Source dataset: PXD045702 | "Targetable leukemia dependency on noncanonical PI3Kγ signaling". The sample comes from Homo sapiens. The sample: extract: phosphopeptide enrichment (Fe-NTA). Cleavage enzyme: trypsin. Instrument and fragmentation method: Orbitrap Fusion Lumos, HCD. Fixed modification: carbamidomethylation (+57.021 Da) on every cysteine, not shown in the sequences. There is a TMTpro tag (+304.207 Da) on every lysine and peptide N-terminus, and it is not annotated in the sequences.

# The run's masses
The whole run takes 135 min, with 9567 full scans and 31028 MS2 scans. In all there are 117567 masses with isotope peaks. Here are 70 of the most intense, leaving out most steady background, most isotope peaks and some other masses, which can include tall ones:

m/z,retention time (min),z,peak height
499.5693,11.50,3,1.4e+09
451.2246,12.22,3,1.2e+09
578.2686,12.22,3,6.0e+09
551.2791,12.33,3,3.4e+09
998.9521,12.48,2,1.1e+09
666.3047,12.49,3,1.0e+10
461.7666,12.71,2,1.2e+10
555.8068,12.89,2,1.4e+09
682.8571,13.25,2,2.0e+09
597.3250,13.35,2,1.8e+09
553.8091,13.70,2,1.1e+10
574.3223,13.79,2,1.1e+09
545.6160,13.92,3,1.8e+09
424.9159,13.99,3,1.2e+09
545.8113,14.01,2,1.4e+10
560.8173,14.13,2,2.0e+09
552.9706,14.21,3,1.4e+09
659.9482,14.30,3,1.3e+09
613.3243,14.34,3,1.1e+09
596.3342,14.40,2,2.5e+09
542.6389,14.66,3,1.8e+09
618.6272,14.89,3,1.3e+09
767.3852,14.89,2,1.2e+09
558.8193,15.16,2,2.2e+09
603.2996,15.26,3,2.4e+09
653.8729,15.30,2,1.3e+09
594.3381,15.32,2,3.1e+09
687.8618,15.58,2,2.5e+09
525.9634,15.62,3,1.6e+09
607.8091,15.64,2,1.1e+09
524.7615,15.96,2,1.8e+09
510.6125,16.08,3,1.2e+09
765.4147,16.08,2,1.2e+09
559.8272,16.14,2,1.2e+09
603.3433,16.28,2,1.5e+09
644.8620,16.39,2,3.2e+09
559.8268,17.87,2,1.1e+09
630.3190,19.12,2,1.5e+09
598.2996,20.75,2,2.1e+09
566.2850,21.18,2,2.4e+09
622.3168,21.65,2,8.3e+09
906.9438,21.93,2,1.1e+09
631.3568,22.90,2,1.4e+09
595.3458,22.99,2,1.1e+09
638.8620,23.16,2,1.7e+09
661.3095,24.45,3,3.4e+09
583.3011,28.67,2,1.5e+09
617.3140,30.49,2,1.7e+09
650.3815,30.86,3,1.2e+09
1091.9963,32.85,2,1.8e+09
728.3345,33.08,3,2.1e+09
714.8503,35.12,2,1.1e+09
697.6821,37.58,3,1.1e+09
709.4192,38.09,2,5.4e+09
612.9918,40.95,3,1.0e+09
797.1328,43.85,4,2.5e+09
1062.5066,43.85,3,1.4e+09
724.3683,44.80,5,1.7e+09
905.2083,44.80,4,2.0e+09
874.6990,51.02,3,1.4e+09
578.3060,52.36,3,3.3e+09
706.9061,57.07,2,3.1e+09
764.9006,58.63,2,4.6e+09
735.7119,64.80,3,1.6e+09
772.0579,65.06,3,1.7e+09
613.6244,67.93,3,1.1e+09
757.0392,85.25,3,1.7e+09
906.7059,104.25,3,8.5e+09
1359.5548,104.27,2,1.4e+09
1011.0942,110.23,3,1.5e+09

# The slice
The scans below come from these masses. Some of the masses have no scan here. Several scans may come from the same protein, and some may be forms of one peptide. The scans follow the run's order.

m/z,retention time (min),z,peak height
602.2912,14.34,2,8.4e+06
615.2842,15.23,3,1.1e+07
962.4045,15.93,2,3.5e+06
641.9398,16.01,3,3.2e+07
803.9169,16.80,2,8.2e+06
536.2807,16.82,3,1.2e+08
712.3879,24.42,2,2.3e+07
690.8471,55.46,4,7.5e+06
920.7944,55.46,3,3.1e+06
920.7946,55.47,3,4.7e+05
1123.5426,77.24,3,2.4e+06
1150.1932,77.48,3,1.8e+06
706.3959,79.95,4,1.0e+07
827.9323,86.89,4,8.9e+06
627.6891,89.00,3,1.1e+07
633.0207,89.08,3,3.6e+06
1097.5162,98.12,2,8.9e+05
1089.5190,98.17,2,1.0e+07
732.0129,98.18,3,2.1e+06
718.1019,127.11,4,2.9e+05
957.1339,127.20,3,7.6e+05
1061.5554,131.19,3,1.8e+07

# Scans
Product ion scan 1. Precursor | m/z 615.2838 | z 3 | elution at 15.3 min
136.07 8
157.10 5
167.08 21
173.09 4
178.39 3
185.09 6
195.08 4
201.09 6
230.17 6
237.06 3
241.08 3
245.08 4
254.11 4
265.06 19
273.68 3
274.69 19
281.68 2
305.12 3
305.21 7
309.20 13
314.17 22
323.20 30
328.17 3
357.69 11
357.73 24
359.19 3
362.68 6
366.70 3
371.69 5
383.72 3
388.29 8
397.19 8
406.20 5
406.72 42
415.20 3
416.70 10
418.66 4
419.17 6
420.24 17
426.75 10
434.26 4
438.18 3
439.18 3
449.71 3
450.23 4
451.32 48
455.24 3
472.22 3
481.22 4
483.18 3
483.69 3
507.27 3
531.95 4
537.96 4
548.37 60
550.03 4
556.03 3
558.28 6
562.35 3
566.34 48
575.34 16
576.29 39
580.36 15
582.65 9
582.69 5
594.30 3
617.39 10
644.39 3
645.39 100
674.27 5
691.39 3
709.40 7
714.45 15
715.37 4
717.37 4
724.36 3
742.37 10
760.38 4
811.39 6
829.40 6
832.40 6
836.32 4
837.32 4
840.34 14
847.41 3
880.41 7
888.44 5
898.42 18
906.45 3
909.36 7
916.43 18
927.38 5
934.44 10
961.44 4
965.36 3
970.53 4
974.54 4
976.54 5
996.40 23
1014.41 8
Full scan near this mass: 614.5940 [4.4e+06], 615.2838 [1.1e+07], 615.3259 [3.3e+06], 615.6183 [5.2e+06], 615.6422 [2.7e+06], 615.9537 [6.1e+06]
What each peak is: 548.37 = y2, 451.32 = y1, 406.72 = y4(2+), 576.29 = b3-H3PO4, 357.73 = y4-H3PO4(2+), 274.69 = y2(2+), 420.24 = b1, 714.45 = y4-H3PO4, 840.34 = b5-H2O, 309.20 = y3-H3PO4(2+), 934.44 = b7-H3PO4, 617.39 = y3-H3PO4, 1014.41 = b7-H2O, 305.21 = tag ion, 927.38 = b6-H2O, 674.27 = b3, 715.37 = y3, 760.38 = b5-H3PO4, 450.23 = y5(2+), 507.27 = b2, 847.41 = b6-H3PO4
Sequence: DSS(+79.97)PSSSPS(+79.97)PK
Conf.: 0.95
Protein: Rab11 family-interacting protein 1 (RAB11FIP1, Q6WKZ4)

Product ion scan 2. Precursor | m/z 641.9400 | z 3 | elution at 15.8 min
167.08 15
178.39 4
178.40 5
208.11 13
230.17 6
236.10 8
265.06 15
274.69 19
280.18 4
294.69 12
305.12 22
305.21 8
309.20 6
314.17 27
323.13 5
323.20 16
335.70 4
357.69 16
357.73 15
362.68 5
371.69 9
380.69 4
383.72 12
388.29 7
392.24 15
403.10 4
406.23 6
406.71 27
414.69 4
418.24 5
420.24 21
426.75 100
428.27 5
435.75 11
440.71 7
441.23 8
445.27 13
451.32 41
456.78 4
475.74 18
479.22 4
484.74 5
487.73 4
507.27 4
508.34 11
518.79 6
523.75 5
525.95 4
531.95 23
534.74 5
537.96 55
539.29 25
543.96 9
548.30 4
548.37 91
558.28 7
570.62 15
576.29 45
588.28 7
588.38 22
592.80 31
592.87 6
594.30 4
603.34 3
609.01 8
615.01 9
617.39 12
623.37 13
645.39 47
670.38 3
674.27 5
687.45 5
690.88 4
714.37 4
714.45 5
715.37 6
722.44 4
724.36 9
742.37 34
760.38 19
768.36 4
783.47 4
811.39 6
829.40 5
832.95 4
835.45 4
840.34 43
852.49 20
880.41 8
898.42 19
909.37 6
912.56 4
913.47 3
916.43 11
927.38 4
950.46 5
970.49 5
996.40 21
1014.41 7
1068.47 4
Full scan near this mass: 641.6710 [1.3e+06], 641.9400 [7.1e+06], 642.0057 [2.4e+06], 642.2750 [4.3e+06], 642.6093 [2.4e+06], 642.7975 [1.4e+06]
Relative to scan 1, the neutral mass is about 79.97 Da heavier. The peaks in common include that scan's b1, b2, b3, y1, y2, y2(2+), y3 and y4(2+).
What each peak is: 548.37 = y2, 576.29 = b3-H3PO4, 840.34 = b5-H2O, 451.32 = y1, 406.71 = y4(2+), 420.24 = b1, 760.38 = b5-H3PO4, 274.69 = y2(2+), 357.73 = y4-H3PO4(2+), 617.39 = y3-H3PO4, 441.23 = y5-H3PO4(2+), 305.21 = tag ion, 1014.41 = b7-H3PO4, 309.20 = y3-H3PO4(2+), 715.37 = y3, 714.45 = y4-H3PO4, 484.74 = y6-H3PO4(2+), 674.27 = b3, 927.38 = b6-H2O, 507.27 = b2
Sequence: DSS(+79.97)PSSS(+79.97)PS(+79.97)PK
Conf.: 0.90
Protein: Rab11 family-interacting protein 1 (RAB11FIP1, Q6WKZ4)

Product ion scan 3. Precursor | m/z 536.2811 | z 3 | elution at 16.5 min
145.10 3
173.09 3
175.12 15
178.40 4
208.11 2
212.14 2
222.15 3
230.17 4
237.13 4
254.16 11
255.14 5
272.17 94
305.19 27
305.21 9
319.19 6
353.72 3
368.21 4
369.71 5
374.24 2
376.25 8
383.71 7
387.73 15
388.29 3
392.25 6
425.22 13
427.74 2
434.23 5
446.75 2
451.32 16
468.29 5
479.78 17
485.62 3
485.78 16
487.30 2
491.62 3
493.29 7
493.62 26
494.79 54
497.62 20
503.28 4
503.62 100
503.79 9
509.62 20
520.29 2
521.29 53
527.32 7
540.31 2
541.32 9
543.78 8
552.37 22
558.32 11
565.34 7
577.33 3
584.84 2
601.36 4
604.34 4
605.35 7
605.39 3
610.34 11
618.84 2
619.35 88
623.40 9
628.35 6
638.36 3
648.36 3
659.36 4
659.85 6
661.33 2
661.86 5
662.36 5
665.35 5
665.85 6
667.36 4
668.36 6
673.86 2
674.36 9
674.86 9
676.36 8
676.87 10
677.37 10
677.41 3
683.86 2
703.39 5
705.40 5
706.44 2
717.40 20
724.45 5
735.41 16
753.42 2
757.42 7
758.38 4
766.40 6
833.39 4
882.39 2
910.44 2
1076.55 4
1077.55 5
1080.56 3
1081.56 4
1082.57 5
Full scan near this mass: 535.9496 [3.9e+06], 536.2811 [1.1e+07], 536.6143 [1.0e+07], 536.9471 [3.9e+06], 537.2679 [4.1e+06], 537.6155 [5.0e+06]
What each peak is: 503.62 = p-H3PO4(3+), 272.17 = y2, 619.35 = b9-H3PO4(2+), 494.79 = y9-H3PO4(2+), 521.29 = b2, 735.41 = y7-H3PO4, 175.12 = y1, 387.73 = b4(2+), 254.16 = y2-H2O, 541.32 = b7(2+), 305.21 = tag ion, 543.78 = y9(2+), 493.29 = a2, 757.42 = b4-NH3, 392.25 = b1, 255.14 = y2-NH3, 503.28 = b2-H2O, 833.39 = y7, 368.21 = y7-H3PO4(2+), 638.36 = y6-H3PO4, 584.84 = b8(2+), 427.74 = b5-NH3(2+)
Sequence: SEPRPPISS(+79.97)PR
Conf.: 0.99
Protein: Rab11 family-interacting protein 1 (RAB11FIP1, Q6WKZ4)

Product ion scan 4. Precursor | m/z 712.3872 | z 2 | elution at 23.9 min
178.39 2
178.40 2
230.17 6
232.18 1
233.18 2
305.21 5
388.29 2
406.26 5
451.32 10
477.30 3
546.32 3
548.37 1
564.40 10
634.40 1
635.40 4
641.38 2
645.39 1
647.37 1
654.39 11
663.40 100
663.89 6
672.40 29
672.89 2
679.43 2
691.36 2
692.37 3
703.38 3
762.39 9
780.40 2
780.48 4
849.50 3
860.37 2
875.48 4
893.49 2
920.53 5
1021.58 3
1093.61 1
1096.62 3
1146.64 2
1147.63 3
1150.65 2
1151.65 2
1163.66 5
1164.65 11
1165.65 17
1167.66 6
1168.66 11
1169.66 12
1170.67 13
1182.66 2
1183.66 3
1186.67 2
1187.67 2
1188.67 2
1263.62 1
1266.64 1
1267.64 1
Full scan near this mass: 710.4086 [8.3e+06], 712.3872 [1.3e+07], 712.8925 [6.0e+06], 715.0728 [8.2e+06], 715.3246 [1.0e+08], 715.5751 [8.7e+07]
What each peak is: 663.40 = p-H3PO4(2+), 451.32 = y1, 564.40 = y2, 762.39 = b5-H3PO4, 920.53 = y6-H3PO4, 406.26 = b1, 305.21 = tag ion, 875.48 = b6-H3PO4, 780.48 = y4, 546.32 = b3-H3PO4, 477.30 = b2, 849.50 = y5-H3PO4, 703.38 = p-H2O(2+), 679.43 = y3, 860.37 = b5, 647.37 = b4-H3PO4
Sequence: TAS(+79.97)TDLK
Conf.: 0.98
Protein: Rab11 family-interacting protein 1 (RAB11FIP1, Q6WKZ4)

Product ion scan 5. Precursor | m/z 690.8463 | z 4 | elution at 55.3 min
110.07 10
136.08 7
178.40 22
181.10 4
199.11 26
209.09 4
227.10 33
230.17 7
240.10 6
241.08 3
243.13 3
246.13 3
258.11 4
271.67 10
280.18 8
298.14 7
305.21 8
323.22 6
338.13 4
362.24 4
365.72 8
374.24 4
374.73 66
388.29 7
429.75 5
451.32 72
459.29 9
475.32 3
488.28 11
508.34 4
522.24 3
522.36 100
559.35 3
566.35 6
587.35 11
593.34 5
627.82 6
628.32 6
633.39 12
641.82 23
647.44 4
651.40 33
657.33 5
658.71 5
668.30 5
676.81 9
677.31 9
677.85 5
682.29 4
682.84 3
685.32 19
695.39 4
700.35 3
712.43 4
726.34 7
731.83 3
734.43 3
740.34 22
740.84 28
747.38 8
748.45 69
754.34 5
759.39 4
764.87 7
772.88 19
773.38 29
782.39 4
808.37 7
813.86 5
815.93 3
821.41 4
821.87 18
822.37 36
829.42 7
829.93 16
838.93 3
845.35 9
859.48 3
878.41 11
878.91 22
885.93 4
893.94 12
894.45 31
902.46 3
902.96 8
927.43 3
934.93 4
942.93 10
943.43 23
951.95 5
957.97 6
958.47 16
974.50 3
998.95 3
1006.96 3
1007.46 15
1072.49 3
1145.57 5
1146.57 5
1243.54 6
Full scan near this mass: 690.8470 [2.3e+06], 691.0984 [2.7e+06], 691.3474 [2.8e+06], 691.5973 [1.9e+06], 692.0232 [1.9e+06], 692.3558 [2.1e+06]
What each peak is: 522.36 = y2, 451.32 = y1, 748.45 = y4, 374.73 = y4(2+), 822.37 = b11(2+) isotope, 651.40 = y3, 227.10 = internal PE, 773.38 = b11-H3PO4(2+) isotope, 740.84 = b10(2+) isotope, 199.11 = internal PE-CO, 641.82 = b9-H3PO4(2+), 878.91 = b12(2+) isotope, 740.34 = b10(2+), 685.32 = b3, 772.88 = b11-H3PO4(2+), 821.87 = b11(2+), 633.39 = y3-H2O, 893.94 = b13-H3PO4(2+), 488.28 = b2-H3PO4, 878.41 = b12(2+), 587.35 = b3-H3PO4, 110.07 = H immonium, 942.93 = b13(2+), 845.35 = b4, 365.72 = y4-H2O(2+), 305.21 = tag ion, 747.38 = b4-H3PO4, 298.14 = internal PEA, 829.42 = b12-H3PO4(2+), 136.08 = Y immonium, 240.10 = internal EQ-H2O, 957.97 = b14-H3PO4(2+), 1243.54 = b8, 1146.57 = b8-H3PO4 isotope, 1145.57 = b8-H3PO4, 429.75 = y5-H2O(2+), 657.33 = a3, 668.30 = b3-NH3, 209.09 = internal PE-H2O, 258.11 = internal EQ, 682.29 = b9-NH3(2+), 731.83 = b10-NH3(2+), 243.13 = internal LE, 1072.49 = b6, 1006.96 = b14(2+), 974.50 = b6-H3PO4, 859.48 = y5-NH3
Sequence: S(+79.97)NVCINGNHVYLEQPEAK
Conf.: 0.99
Protein: Rab11 family-interacting protein 1 (RAB11FIP1, Q6WKZ4)

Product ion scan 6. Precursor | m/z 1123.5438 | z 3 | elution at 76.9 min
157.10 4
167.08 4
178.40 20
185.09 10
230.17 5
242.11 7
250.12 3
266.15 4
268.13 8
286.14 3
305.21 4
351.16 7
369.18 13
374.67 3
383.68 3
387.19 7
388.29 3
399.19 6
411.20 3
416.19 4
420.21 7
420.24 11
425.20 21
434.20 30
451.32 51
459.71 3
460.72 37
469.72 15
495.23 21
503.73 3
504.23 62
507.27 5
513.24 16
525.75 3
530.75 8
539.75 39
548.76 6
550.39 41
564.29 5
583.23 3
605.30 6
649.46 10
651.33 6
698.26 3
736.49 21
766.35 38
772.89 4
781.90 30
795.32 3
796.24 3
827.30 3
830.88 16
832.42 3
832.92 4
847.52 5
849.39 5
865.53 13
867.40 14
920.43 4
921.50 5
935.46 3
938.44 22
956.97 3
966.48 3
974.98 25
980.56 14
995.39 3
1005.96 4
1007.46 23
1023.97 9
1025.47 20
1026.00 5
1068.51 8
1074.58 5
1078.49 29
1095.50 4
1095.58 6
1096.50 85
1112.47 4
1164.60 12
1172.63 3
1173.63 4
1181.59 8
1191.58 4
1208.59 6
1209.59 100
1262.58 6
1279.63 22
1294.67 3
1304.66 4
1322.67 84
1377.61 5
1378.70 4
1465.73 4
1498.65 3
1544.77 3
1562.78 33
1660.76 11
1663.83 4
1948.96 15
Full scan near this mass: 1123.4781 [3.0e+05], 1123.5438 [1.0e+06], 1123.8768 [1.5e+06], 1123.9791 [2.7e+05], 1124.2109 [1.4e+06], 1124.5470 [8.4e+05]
What each peak is: 1209.59 = b10, 1096.50 = b9, 1322.67 = b11, 451.32 = y1, 550.39 = y2, 766.35 = b5, 1562.78 = y12-H3PO4, 781.90 = y12-H3PO4(2+), 1078.49 = b9-H2O, 974.98 = y16-H3PO4(2+), 1007.46 = b8-H2O, 938.44 = b7, 1279.63 = y9-H3PO4, 736.49 = y4, 1025.47 = b8, 830.88 = y12(2+), 1948.96 = y16-H3PO4, 867.40 = b6, 980.56 = y6, 865.53 = y5, 1164.60 = y8-H3PO4, 1660.76 = y12, 420.24 = b1, 649.46 = y3, 185.09 = internal PS, 1023.97 = y16(2+), 1068.51 = a9, 268.13 = internal PST-H2O, 1181.59 = a10, 387.19 = internal PSTT, 651.33 = b4, 399.19 = internal PSVD, 1262.58 = y8, 1095.58 = y7, 849.39 = b6-H2O, 564.29 = b3, 847.52 = y5-H2O, 1377.61 = y9, 507.27 = b2, 920.43 = b7-H2O, 1191.58 = b10-H2O, 1378.70 = y10-H3PO4, 1465.73 = y11-H3PO4, 1304.66 = b11-H2O, 157.10 = internal PS-CO, 832.92 = y13-H3PO4(2+) isotope, 167.08 = internal PS-H2O, 305.21 = tag ion, 1663.83 = y13-H3PO4, 286.14 = internal PST, 1294.67 = a11, 832.42 = y13-H3PO4(2+)
Sequence: DSGSDTASAIIPSTTPSVDS(+79.97)DDESVVK
Conf.: 0.99
Protein: Rab11 family-interacting protein 1 (RAB11FIP1, Q6WKZ4)

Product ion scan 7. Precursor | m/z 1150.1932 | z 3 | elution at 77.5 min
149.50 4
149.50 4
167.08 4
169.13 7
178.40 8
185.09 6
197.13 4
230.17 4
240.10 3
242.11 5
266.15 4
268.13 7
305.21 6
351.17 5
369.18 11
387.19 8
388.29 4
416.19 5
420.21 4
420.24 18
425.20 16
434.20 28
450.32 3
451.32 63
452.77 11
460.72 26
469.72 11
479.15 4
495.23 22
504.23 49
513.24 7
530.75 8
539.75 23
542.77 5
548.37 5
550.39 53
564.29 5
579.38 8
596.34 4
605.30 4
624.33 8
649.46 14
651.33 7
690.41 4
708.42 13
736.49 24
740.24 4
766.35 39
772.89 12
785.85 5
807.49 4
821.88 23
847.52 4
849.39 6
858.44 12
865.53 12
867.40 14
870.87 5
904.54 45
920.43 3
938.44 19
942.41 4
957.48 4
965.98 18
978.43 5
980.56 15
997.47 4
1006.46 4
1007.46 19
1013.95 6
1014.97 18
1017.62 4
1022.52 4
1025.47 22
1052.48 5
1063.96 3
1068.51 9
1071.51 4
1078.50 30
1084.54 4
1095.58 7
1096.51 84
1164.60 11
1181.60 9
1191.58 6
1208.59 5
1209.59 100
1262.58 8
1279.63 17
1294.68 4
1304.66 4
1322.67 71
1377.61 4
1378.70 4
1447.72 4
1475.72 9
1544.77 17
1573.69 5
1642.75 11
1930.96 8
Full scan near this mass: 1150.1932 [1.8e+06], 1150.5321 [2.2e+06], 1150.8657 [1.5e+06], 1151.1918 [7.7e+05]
Against scan 6, this peptide measures about 79.95 Da heavier. The peaks in common include scan 6's y2, y3, y4, y5, y6, y7, y8 and y9. Shifted by that mass, divided by the ion's charge: scan 6's y12(2+) to 870.87, y16(2+) to 1063.96.
What each peak is: 1209.59 = b10, 1096.51 = b9, 1322.67 = b11, 451.32 = y1, 550.39 = y2, 766.35 = b5, 1078.50 = b9-H2O, 736.49 = y4, 821.88 = y12-H3PO4(2+), 1025.47 = b8, 1007.46 = b8-H2O, 938.44 = b7, 420.24 = b1, 1014.97 = y16-H3PO4(2+), 1279.63 = y9-H3PO4, 980.56 = y6, 649.46 = y3, 867.40 = b6, 865.53 = y5, 1642.75 = y12-H3PO4, 1164.60 = y8-H3PO4, 1068.51 = a9, 1181.60 = a10, 387.19 = internal PSTT, 1262.58 = y8, 651.33 = b4, 1095.58 = y7, 185.09 = internal PS, 849.39 = b6-H2O, 1191.58 = b10-H2O, 305.21 = tag ion, 870.87 = y12(2+), 564.29 = b3, 1294.68 = a11, 1377.61 = y9, 1304.66 = b11-H2O, 167.08 = internal PS-H2O, 1071.51 = y17-H3PO4(2+), 479.15 = internal PS(+79.97)VD, 1378.70 = y10-H3PO4, 847.52 = y5-H2O, 920.43 = b7-H2O, 1063.96 = y16(2+)
Sequence: DSGSDTASAIIPSTTPS(+79.97)VDS(+79.97)DDESVVK
Conf.: 0.98
Protein: Rab11 family-interacting protein 1 (RAB11FIP1, Q6WKZ4)

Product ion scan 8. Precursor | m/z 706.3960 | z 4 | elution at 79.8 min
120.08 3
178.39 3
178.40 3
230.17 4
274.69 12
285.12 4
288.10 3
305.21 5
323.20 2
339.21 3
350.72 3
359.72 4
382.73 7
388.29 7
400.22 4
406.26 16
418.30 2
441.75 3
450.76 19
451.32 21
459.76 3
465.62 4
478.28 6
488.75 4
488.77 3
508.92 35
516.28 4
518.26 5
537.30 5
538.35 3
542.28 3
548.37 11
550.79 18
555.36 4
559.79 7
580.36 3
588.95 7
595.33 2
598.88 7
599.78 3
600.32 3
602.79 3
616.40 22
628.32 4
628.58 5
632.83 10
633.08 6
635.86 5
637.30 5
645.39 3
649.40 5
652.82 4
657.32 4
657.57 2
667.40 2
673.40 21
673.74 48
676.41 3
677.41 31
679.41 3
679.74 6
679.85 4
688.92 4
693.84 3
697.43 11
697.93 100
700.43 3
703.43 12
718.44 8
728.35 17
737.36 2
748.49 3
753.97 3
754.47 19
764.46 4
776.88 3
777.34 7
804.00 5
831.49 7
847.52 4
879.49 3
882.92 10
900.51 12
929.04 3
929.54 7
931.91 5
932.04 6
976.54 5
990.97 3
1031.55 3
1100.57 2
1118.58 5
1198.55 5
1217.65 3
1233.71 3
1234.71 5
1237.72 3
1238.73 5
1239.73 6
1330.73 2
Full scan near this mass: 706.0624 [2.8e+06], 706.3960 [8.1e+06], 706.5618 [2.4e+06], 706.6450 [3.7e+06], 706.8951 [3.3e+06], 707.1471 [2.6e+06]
What each peak is: 697.93 = y7(2+), 677.41 = y3, 616.40 = b3, 451.32 = y1, 754.47 = y8(2+), 406.26 = b1, 900.51 = b6-H3PO4, 703.43 = b4, 718.44 = internal PTSK, 831.49 = b5, 598.88 = y5(2+), 649.40 = y6(2+), 305.21 = tag ion, 1198.55 = b8-H2O, 1118.58 = b8-H3PO4, 804.00 = y9(2+), 465.62 = y7(3+), 847.52 = y10(2+), 688.92 = y7-H2O(2+), 555.36 = y4(2+), 1031.55 = b7-H3PO4, 580.36 = y2, 1217.65 = b9-H3PO4, 339.21 = y3(2+), 1330.73 = b10-H3PO4
Sequence: TPLSQS(+79.97)MSVLPTSKPEK
Conf.: 0.99
Protein: Rab11 family-interacting protein 1 (RAB11FIP1, Q6WKZ4)

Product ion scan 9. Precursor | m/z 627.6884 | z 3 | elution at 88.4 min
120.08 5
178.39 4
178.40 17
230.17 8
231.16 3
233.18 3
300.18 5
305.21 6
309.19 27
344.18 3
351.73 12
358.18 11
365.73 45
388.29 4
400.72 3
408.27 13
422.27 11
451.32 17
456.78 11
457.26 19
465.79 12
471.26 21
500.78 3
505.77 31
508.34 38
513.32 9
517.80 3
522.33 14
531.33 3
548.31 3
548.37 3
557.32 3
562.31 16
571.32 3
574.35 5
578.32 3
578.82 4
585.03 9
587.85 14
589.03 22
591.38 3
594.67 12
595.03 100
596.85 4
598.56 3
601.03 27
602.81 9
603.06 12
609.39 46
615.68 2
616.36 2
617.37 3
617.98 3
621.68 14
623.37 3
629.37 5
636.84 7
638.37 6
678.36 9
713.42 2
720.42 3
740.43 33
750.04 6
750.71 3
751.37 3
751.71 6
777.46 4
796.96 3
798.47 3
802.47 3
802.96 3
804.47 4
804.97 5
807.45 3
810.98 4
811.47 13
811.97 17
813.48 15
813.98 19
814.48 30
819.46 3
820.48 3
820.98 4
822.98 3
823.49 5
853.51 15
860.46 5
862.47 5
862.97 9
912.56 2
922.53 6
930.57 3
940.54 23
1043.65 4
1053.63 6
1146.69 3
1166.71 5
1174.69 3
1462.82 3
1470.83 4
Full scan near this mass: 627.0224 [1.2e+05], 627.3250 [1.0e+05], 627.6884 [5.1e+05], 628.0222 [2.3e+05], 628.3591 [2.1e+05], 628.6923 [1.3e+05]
What each peak is: 595.03 = p-H3PO4(3+), 609.39 = y3, 365.73 = b4-H3PO4(2+), 508.34 = y2, 740.43 = y4, 505.77 = b6-H2O(2+), 309.19 = b3-H3PO4(2+), 940.54 = y6, 471.26 = b5(2+), 451.32 = y1, 562.31 = b7-H2O(2+), 853.51 = y5, 522.33 = b7-H3PO4(2+), 587.85 = b8-H3PO4(2+), 621.68 = p-H2O(3+), 465.79 = b6-H3PO4(2+), 422.27 = b5-H3PO4(2+), 358.18 = b3(2+), 678.36 = b9-H2O(2+), 636.84 = b8(2+), 1053.63 = y7, 305.21 = tag ion, 922.53 = y6-H2O, 638.37 = b9-H3PO4(2+), 1166.71 = y8, 1043.65 = b7-H3PO4, 617.37 = b3-H3PO4, 231.16 = b1(2+), 1174.69 = b8-H3PO4, 930.57 = b6-H3PO4, 591.38 = y3-H2O, 571.32 = b7(2+)
Sequence: RSS(+79.97)LLSLMTGK
Conf.: 0.80
Lower-ranked matches: RS(+79.97)SLLSLMTGK (prob. 0.15)
Protein: Rab11 family-interacting protein 1 (RAB11FIP1, Q6WKZ4)

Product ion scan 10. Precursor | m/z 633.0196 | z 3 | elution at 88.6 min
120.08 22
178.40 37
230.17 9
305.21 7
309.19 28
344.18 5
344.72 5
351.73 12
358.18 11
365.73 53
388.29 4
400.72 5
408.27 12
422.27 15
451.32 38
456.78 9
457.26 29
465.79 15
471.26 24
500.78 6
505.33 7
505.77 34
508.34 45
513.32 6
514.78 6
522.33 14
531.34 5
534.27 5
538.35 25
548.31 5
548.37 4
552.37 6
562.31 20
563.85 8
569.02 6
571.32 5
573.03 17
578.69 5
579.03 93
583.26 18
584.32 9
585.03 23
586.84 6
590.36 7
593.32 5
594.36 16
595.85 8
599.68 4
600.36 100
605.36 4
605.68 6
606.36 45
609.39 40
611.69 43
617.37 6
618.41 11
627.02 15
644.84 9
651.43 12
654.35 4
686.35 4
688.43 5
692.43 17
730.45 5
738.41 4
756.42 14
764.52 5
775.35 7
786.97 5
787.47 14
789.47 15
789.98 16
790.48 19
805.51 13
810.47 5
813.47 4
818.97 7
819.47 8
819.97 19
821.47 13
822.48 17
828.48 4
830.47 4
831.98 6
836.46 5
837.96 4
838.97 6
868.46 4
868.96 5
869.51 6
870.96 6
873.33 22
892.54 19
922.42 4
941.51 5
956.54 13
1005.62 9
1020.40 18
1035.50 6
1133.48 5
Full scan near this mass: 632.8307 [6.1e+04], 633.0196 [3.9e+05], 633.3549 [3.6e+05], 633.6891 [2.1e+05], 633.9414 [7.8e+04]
What each peak is: 600.36 = p-H3PO4(3+), 365.73 = b4-H3PO4(2+), 508.34 = y2, 611.69 = p-CH4SO(3+), 609.39 = y3, 451.32 = y1, 505.77 = b6-H2O(2+), 309.19 = b3-H3PO4(2+), 471.26 = b5(2+), 562.31 = b7-H2O(2+), 892.54 = y6-CH4SO, 692.43 = y4-CH4SO, 627.02 = p-H2O(3+), 465.79 = b6-H3PO4(2+), 422.27 = b5-H3PO4(2+), 756.42 = y4, 522.33 = b7-H3PO4(2+), 805.51 = y5-CH4SO, 956.54 = y6, 358.18 = b3(2+), 644.84 = b8(2+), 1005.62 = y7-CH4SO, 595.85 = b8-H3PO4(2+), 305.21 = tag ion, 514.78 = b6(2+), 617.37 = b3-H3PO4, 869.51 = y5, 571.32 = b7(2+), 941.51 = b5, 730.45 = b4-H3PO4, 738.41 = y4-H2O, 686.35 = b9-H2O(2+)
Sequence: RSS(+79.97)LLSLM(+15.99)TGK
Conf.: 0.85
Lower-ranked matches: RS(+79.97)SLLSLM(+15.99)TGK (prob. 0.15)
Protein: Rab11 family-interacting protein 1 (RAB11FIP1, Q6WKZ4)

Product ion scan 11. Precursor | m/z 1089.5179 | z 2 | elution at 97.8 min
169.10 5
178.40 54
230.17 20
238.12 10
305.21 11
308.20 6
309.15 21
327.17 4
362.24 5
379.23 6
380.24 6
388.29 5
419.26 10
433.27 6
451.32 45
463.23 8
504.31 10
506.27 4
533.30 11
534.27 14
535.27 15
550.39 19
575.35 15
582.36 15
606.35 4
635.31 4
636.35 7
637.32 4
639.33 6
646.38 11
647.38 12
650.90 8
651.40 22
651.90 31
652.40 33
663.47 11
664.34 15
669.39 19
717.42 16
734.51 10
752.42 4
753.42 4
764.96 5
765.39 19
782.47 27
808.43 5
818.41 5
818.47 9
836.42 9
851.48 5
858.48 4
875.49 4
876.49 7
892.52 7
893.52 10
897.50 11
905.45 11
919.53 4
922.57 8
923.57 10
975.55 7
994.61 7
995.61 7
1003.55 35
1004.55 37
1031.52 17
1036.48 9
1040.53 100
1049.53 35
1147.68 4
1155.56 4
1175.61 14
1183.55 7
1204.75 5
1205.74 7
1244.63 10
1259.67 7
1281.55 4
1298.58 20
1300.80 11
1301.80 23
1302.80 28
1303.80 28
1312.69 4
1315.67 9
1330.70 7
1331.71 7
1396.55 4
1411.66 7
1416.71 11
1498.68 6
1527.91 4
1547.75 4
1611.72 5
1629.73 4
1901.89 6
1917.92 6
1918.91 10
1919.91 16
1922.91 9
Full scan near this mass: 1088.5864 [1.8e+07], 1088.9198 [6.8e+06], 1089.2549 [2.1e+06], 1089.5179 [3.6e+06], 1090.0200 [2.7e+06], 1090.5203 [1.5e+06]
What each peak is: 1040.53 = p-H3PO4(2+), 451.32 = y1, 782.47 = y4, 1298.58 = b9-H3PO4, 765.39 = b4, 669.39 = y3, 582.36 = y2, 664.34 = b3, 1175.61 = y7, 1416.71 = y10-H3PO4, 305.21 = tag ion, 533.30 = b2, 897.50 = y5, 905.45 = b6-H3PO4, 1244.63 = y8-H3PO4, 419.26 = b1, 1315.67 = y9-H3PO4, 836.42 = b5, 1036.48 = b7-H3PO4, 1183.55 = b8-H3PO4, 1411.66 = b10-H3PO4, 636.35 = a3, 1498.68 = b11-H3PO4, 818.41 = b5-H2O, 808.43 = a5, 1547.75 = y11-H3PO4, 1396.55 = b9, 1629.73 = b12-H3PO4
Sequence: NNMTAS(+79.97)MFDLSMK
Conf.: 0.99
Protein: Rab11 family-interacting protein 1 (RAB11FIP1, Q6WKZ4) (or a close relative)

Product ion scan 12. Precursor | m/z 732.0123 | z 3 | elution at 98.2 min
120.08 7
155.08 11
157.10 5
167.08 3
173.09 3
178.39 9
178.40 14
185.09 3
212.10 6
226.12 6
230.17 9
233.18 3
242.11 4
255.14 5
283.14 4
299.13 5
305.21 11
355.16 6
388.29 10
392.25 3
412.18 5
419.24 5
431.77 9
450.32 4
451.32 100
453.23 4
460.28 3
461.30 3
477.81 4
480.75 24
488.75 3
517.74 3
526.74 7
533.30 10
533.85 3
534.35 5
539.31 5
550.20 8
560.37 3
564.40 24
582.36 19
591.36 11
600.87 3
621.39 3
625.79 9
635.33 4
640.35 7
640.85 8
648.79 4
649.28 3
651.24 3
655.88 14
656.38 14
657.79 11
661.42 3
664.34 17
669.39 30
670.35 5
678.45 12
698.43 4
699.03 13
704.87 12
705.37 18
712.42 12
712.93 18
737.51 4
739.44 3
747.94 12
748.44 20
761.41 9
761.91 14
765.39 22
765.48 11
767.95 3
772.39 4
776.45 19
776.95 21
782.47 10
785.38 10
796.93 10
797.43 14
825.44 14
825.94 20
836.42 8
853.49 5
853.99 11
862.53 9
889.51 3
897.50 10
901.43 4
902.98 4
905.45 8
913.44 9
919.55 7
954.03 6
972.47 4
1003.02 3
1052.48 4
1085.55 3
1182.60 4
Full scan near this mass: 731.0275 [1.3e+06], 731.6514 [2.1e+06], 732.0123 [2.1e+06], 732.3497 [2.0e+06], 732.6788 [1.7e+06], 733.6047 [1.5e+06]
Relative to scan 11, this peptide measures about 15.99 Da heavier. Shared peaks include scan 11's b3, b4, b5, y1, y2, y3, y4 and y5.
What each peak is: 451.32 = y1, 669.39 = y3, 765.39 = b4, 582.36 = y2, 664.34 = b3, 305.21 = tag ion, 533.30 = b2, 897.50 = y5, 782.47 = y4, 905.45 = b6-H3PO4, 836.42 = b5, 120.08 = F immonium, 1052.48 = b7-H3PO4
Sequence: NNMTAS(+79.97)M(+15.99)FDLSMK
Conf.: 0.99
Protein: Rab11 family-interacting protein 1 (RAB11FIP1, Q6WKZ4) (or a close relative)

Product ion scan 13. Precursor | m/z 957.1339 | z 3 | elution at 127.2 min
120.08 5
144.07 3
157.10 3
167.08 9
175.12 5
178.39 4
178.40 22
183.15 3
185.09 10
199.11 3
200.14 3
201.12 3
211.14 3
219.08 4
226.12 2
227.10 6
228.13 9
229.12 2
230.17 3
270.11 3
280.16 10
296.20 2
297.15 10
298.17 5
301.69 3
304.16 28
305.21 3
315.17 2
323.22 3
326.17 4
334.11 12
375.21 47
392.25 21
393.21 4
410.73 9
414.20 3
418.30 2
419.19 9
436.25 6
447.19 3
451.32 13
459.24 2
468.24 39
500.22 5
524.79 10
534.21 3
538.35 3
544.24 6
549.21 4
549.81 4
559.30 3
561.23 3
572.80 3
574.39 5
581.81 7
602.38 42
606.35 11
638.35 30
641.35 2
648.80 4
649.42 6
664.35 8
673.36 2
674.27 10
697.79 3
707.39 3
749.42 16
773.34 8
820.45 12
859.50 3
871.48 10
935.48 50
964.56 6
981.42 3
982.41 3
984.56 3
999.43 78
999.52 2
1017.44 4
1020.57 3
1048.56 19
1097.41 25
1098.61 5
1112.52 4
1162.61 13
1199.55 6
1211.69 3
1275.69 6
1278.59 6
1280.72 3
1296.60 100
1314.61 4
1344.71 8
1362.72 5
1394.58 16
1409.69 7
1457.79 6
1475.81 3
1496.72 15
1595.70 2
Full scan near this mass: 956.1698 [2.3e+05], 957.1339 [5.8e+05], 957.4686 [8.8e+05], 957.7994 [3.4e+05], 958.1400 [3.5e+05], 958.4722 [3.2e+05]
What each peak is: 1296.60 = y12-H3PO4, 999.43 = y9-H3PO4, 935.48 = b6, 602.38 = b3, 304.16 = y2, 1097.41 = y9, 392.25 = b1, 1048.56 = b7, 749.42 = b4, 1394.58 = y12, 1496.72 = y14-H3PO4, 1162.61 = b8, 820.45 = b5, 334.11 = internal M(+15.99)AD, 280.16 = internal SLP-H2O, 297.15 = internal NLS-H2O, 185.09 = internal PS, 871.48 = b6-CH4SO, 674.27 = y6-H3PO4, 228.13 = internal LN, 419.19 = y3, 167.08 = internal PS-H2O, 773.34 = y7-H3PO4, 1344.71 = b10-H2O, 1409.69 = y13-H3PO4, 1199.55 = y11-H3PO4, 1275.69 = b9, 227.10 = internal PE, 544.24 = internal PIM(+15.99)AD, 1457.79 = b11-H2O, 298.17 = internal SLP, 574.39 = a3, 175.12 = y1, 500.22 = y9-H3PO4(2+), 1362.72 = b10, 1098.61 = b8-CH4SO, 648.80 = y12-H3PO4(2+), 219.08 = internal M(+15.99)A, 1112.52 = y10-H3PO4, 326.17 = internal PEV, 549.21 = y9(2+), 1475.81 = b11, 200.14 = internal LN-CO, 201.12 = internal LS, 211.14 = internal PI, 534.21 = y4, 183.15 = internal PI-CO, 305.21 = tag ion, 414.20 = internal ADLN, 697.79 = y12(2+), 447.19 = internal IM(+15.99)AD, 1211.69 = b9-CH4SO, 984.56 = b7-CH4SO, 157.10 = internal PS-CO, 1020.57 = a7, 199.11 = internal PE-CO, 315.17 = internal NLS, 229.12 = internal DL
Sequence: SPIM(+15.99)ADLNLSLPSIPEVAS(+79.97)DDER
Conf.: 0.99
Protein: Rab11 family-interacting protein 1 (RAB11FIP1, Q6WKZ4)

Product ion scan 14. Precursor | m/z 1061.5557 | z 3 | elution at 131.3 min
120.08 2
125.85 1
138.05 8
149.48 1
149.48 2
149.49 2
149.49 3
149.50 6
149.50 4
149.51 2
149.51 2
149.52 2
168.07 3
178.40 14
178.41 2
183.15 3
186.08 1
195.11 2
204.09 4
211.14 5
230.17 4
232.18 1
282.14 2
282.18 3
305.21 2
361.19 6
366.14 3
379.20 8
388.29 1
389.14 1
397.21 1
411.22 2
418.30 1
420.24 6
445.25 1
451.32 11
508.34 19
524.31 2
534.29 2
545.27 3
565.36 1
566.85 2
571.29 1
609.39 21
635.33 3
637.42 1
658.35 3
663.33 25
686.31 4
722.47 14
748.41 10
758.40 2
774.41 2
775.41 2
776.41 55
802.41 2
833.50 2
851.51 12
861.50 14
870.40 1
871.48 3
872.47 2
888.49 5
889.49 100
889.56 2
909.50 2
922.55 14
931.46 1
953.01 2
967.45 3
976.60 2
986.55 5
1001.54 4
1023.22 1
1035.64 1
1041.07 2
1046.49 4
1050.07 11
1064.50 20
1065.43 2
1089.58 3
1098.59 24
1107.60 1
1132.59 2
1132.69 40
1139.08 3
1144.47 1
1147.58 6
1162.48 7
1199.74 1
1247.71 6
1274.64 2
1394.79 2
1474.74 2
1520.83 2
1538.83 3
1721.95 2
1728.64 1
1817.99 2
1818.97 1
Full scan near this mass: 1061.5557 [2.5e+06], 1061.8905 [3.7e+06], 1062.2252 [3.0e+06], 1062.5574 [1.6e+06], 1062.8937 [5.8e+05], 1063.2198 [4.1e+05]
What each peak is: 889.49 = b5, 776.41 = b4, 1132.69 = y8, 663.33 = b3, 1098.59 = y19-H3PO4(2+), 609.39 = y3, 508.34 = y2, 861.50 = a5, 722.47 = y4, 922.55 = y6, 851.51 = y5, 451.32 = y1, 1050.07 = y18-H3PO4(2+), 748.41 = a4, 1247.71 = y9, 1147.58 = y19(2+), 420.24 = b1, 211.14 = internal LP, 986.55 = b6, 1001.54 = y17-H3PO4(2+), 635.33 = a3, 183.15 = internal LP-CO, 871.48 = b5-H2O, 1538.83 = y12, 282.18 = internal PLA, 1139.08 = y19-NH3(2+), 909.50 = y15-H2O(2+), 305.21 = tag ion, 411.22 = internal PLAE, 833.50 = y5-H2O, 953.01 = y16-H3PO4(2+), 758.40 = b4-H2O, 1817.99 = y15-H2O, 195.11 = internal PP, 534.29 = b2, 566.85 = y8(2+), 872.47 = b5-NH3, 120.08 = F immonium, 1520.83 = y12-H2O, 1394.79 = y10, 524.31 = internal PLAEL, 397.21 = internal DPLA, 1035.64 = y7, 1818.97 = y15-NH3
Sequence: DNELLPPPS(+79.97)PSLGSFDPLAELTGK
Conf.: 0.55
Lower-ranked matches: DNELLPPPSPS(+79.97)LGSFDPLAELTGK (prob. 0.35); DNELLPPPSPSLGS(+79.97)FDPLAELTGK (prob. 0.10)
Protein: TNFAIP3-interacting protein 1 (TNIP1, Q15025)

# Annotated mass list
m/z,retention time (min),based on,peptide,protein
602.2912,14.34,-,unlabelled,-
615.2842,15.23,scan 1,DSS(+79.97)PSSSPS(+79.97)PK,RAB11FIP1
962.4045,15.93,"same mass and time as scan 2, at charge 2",DSS(+79.97)PSSS(+79.97)PS(+79.97)PK,RAB11FIP1
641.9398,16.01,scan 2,DSS(+79.97)PSSS(+79.97)PS(+79.97)PK,RAB11FIP1
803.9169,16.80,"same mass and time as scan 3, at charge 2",SEPRPPISS(+79.97)PR,RAB11FIP1
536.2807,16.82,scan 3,SEPRPPISS(+79.97)PR,RAB11FIP1
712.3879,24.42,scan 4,TAS(+79.97)TDLK,RAB11FIP1
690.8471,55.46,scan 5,S(+79.97)NVCINGNHVYLEQPEAK,RAB11FIP1
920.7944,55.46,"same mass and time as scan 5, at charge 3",S(+79.97)NVCINGNHVYLEQPEAK,RAB11FIP1
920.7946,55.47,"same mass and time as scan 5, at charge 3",S(+79.97)NVCINGNHVYLEQPEAK,RAB11FIP1
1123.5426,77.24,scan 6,DSGSDTASAIIPSTTPSVDS(+79.97)DDESVVK,RAB11FIP1
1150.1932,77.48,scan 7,DSGSDTASAIIPSTTPS(+79.97)VDS(+79.97)DDESVVK,RAB11FIP1
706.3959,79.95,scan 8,TPLSQS(+79.97)MSVLPTSKPEK,RAB11FIP1
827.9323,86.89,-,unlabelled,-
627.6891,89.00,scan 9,RSS(+79.97)LLSLMTGK (site uncertain),RAB11FIP1
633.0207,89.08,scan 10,RSS(+79.97)LLSLM(+15.99)TGK (site uncertain),RAB11FIP1
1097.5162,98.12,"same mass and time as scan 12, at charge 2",NNMTAS(+79.97)M(+15.99)FDLSMK,RAB11FIP1 (or a close relative)
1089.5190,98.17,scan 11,NNMTAS(+79.97)MFDLSMK,RAB11FIP1 (or a close relative)
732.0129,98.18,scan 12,NNMTAS(+79.97)M(+15.99)FDLSMK,RAB11FIP1 (or a close relative)
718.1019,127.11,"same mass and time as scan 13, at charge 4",SPIM(+15.99)ADLNLSLPSIPEVAS(+79.97)DDER,RAB11FIP1
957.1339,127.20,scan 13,SPIM(+15.99)ADLNLSLPSIPEVAS(+79.97)DDER,RAB11FIP1
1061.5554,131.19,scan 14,DNELLPPPS(+79.97)PSLGSFDPLAELTGK (site uncertain),TNIP1

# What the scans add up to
- Scans 1, 2, 3, 4, 5, 6, 7, 8, 9, 10, 11, 12 and 13: 9 peptides of Rab11 family-interacting protein 1 (RAB11FIP1, Q6WKZ4). These scans cover residues 151-163, 183-209, 229-245, 278-284, 315-332, 337-347, 433-443, 521-531 and 949-971 of its 1283 residues. 1 of the peptides could also come from a close relative.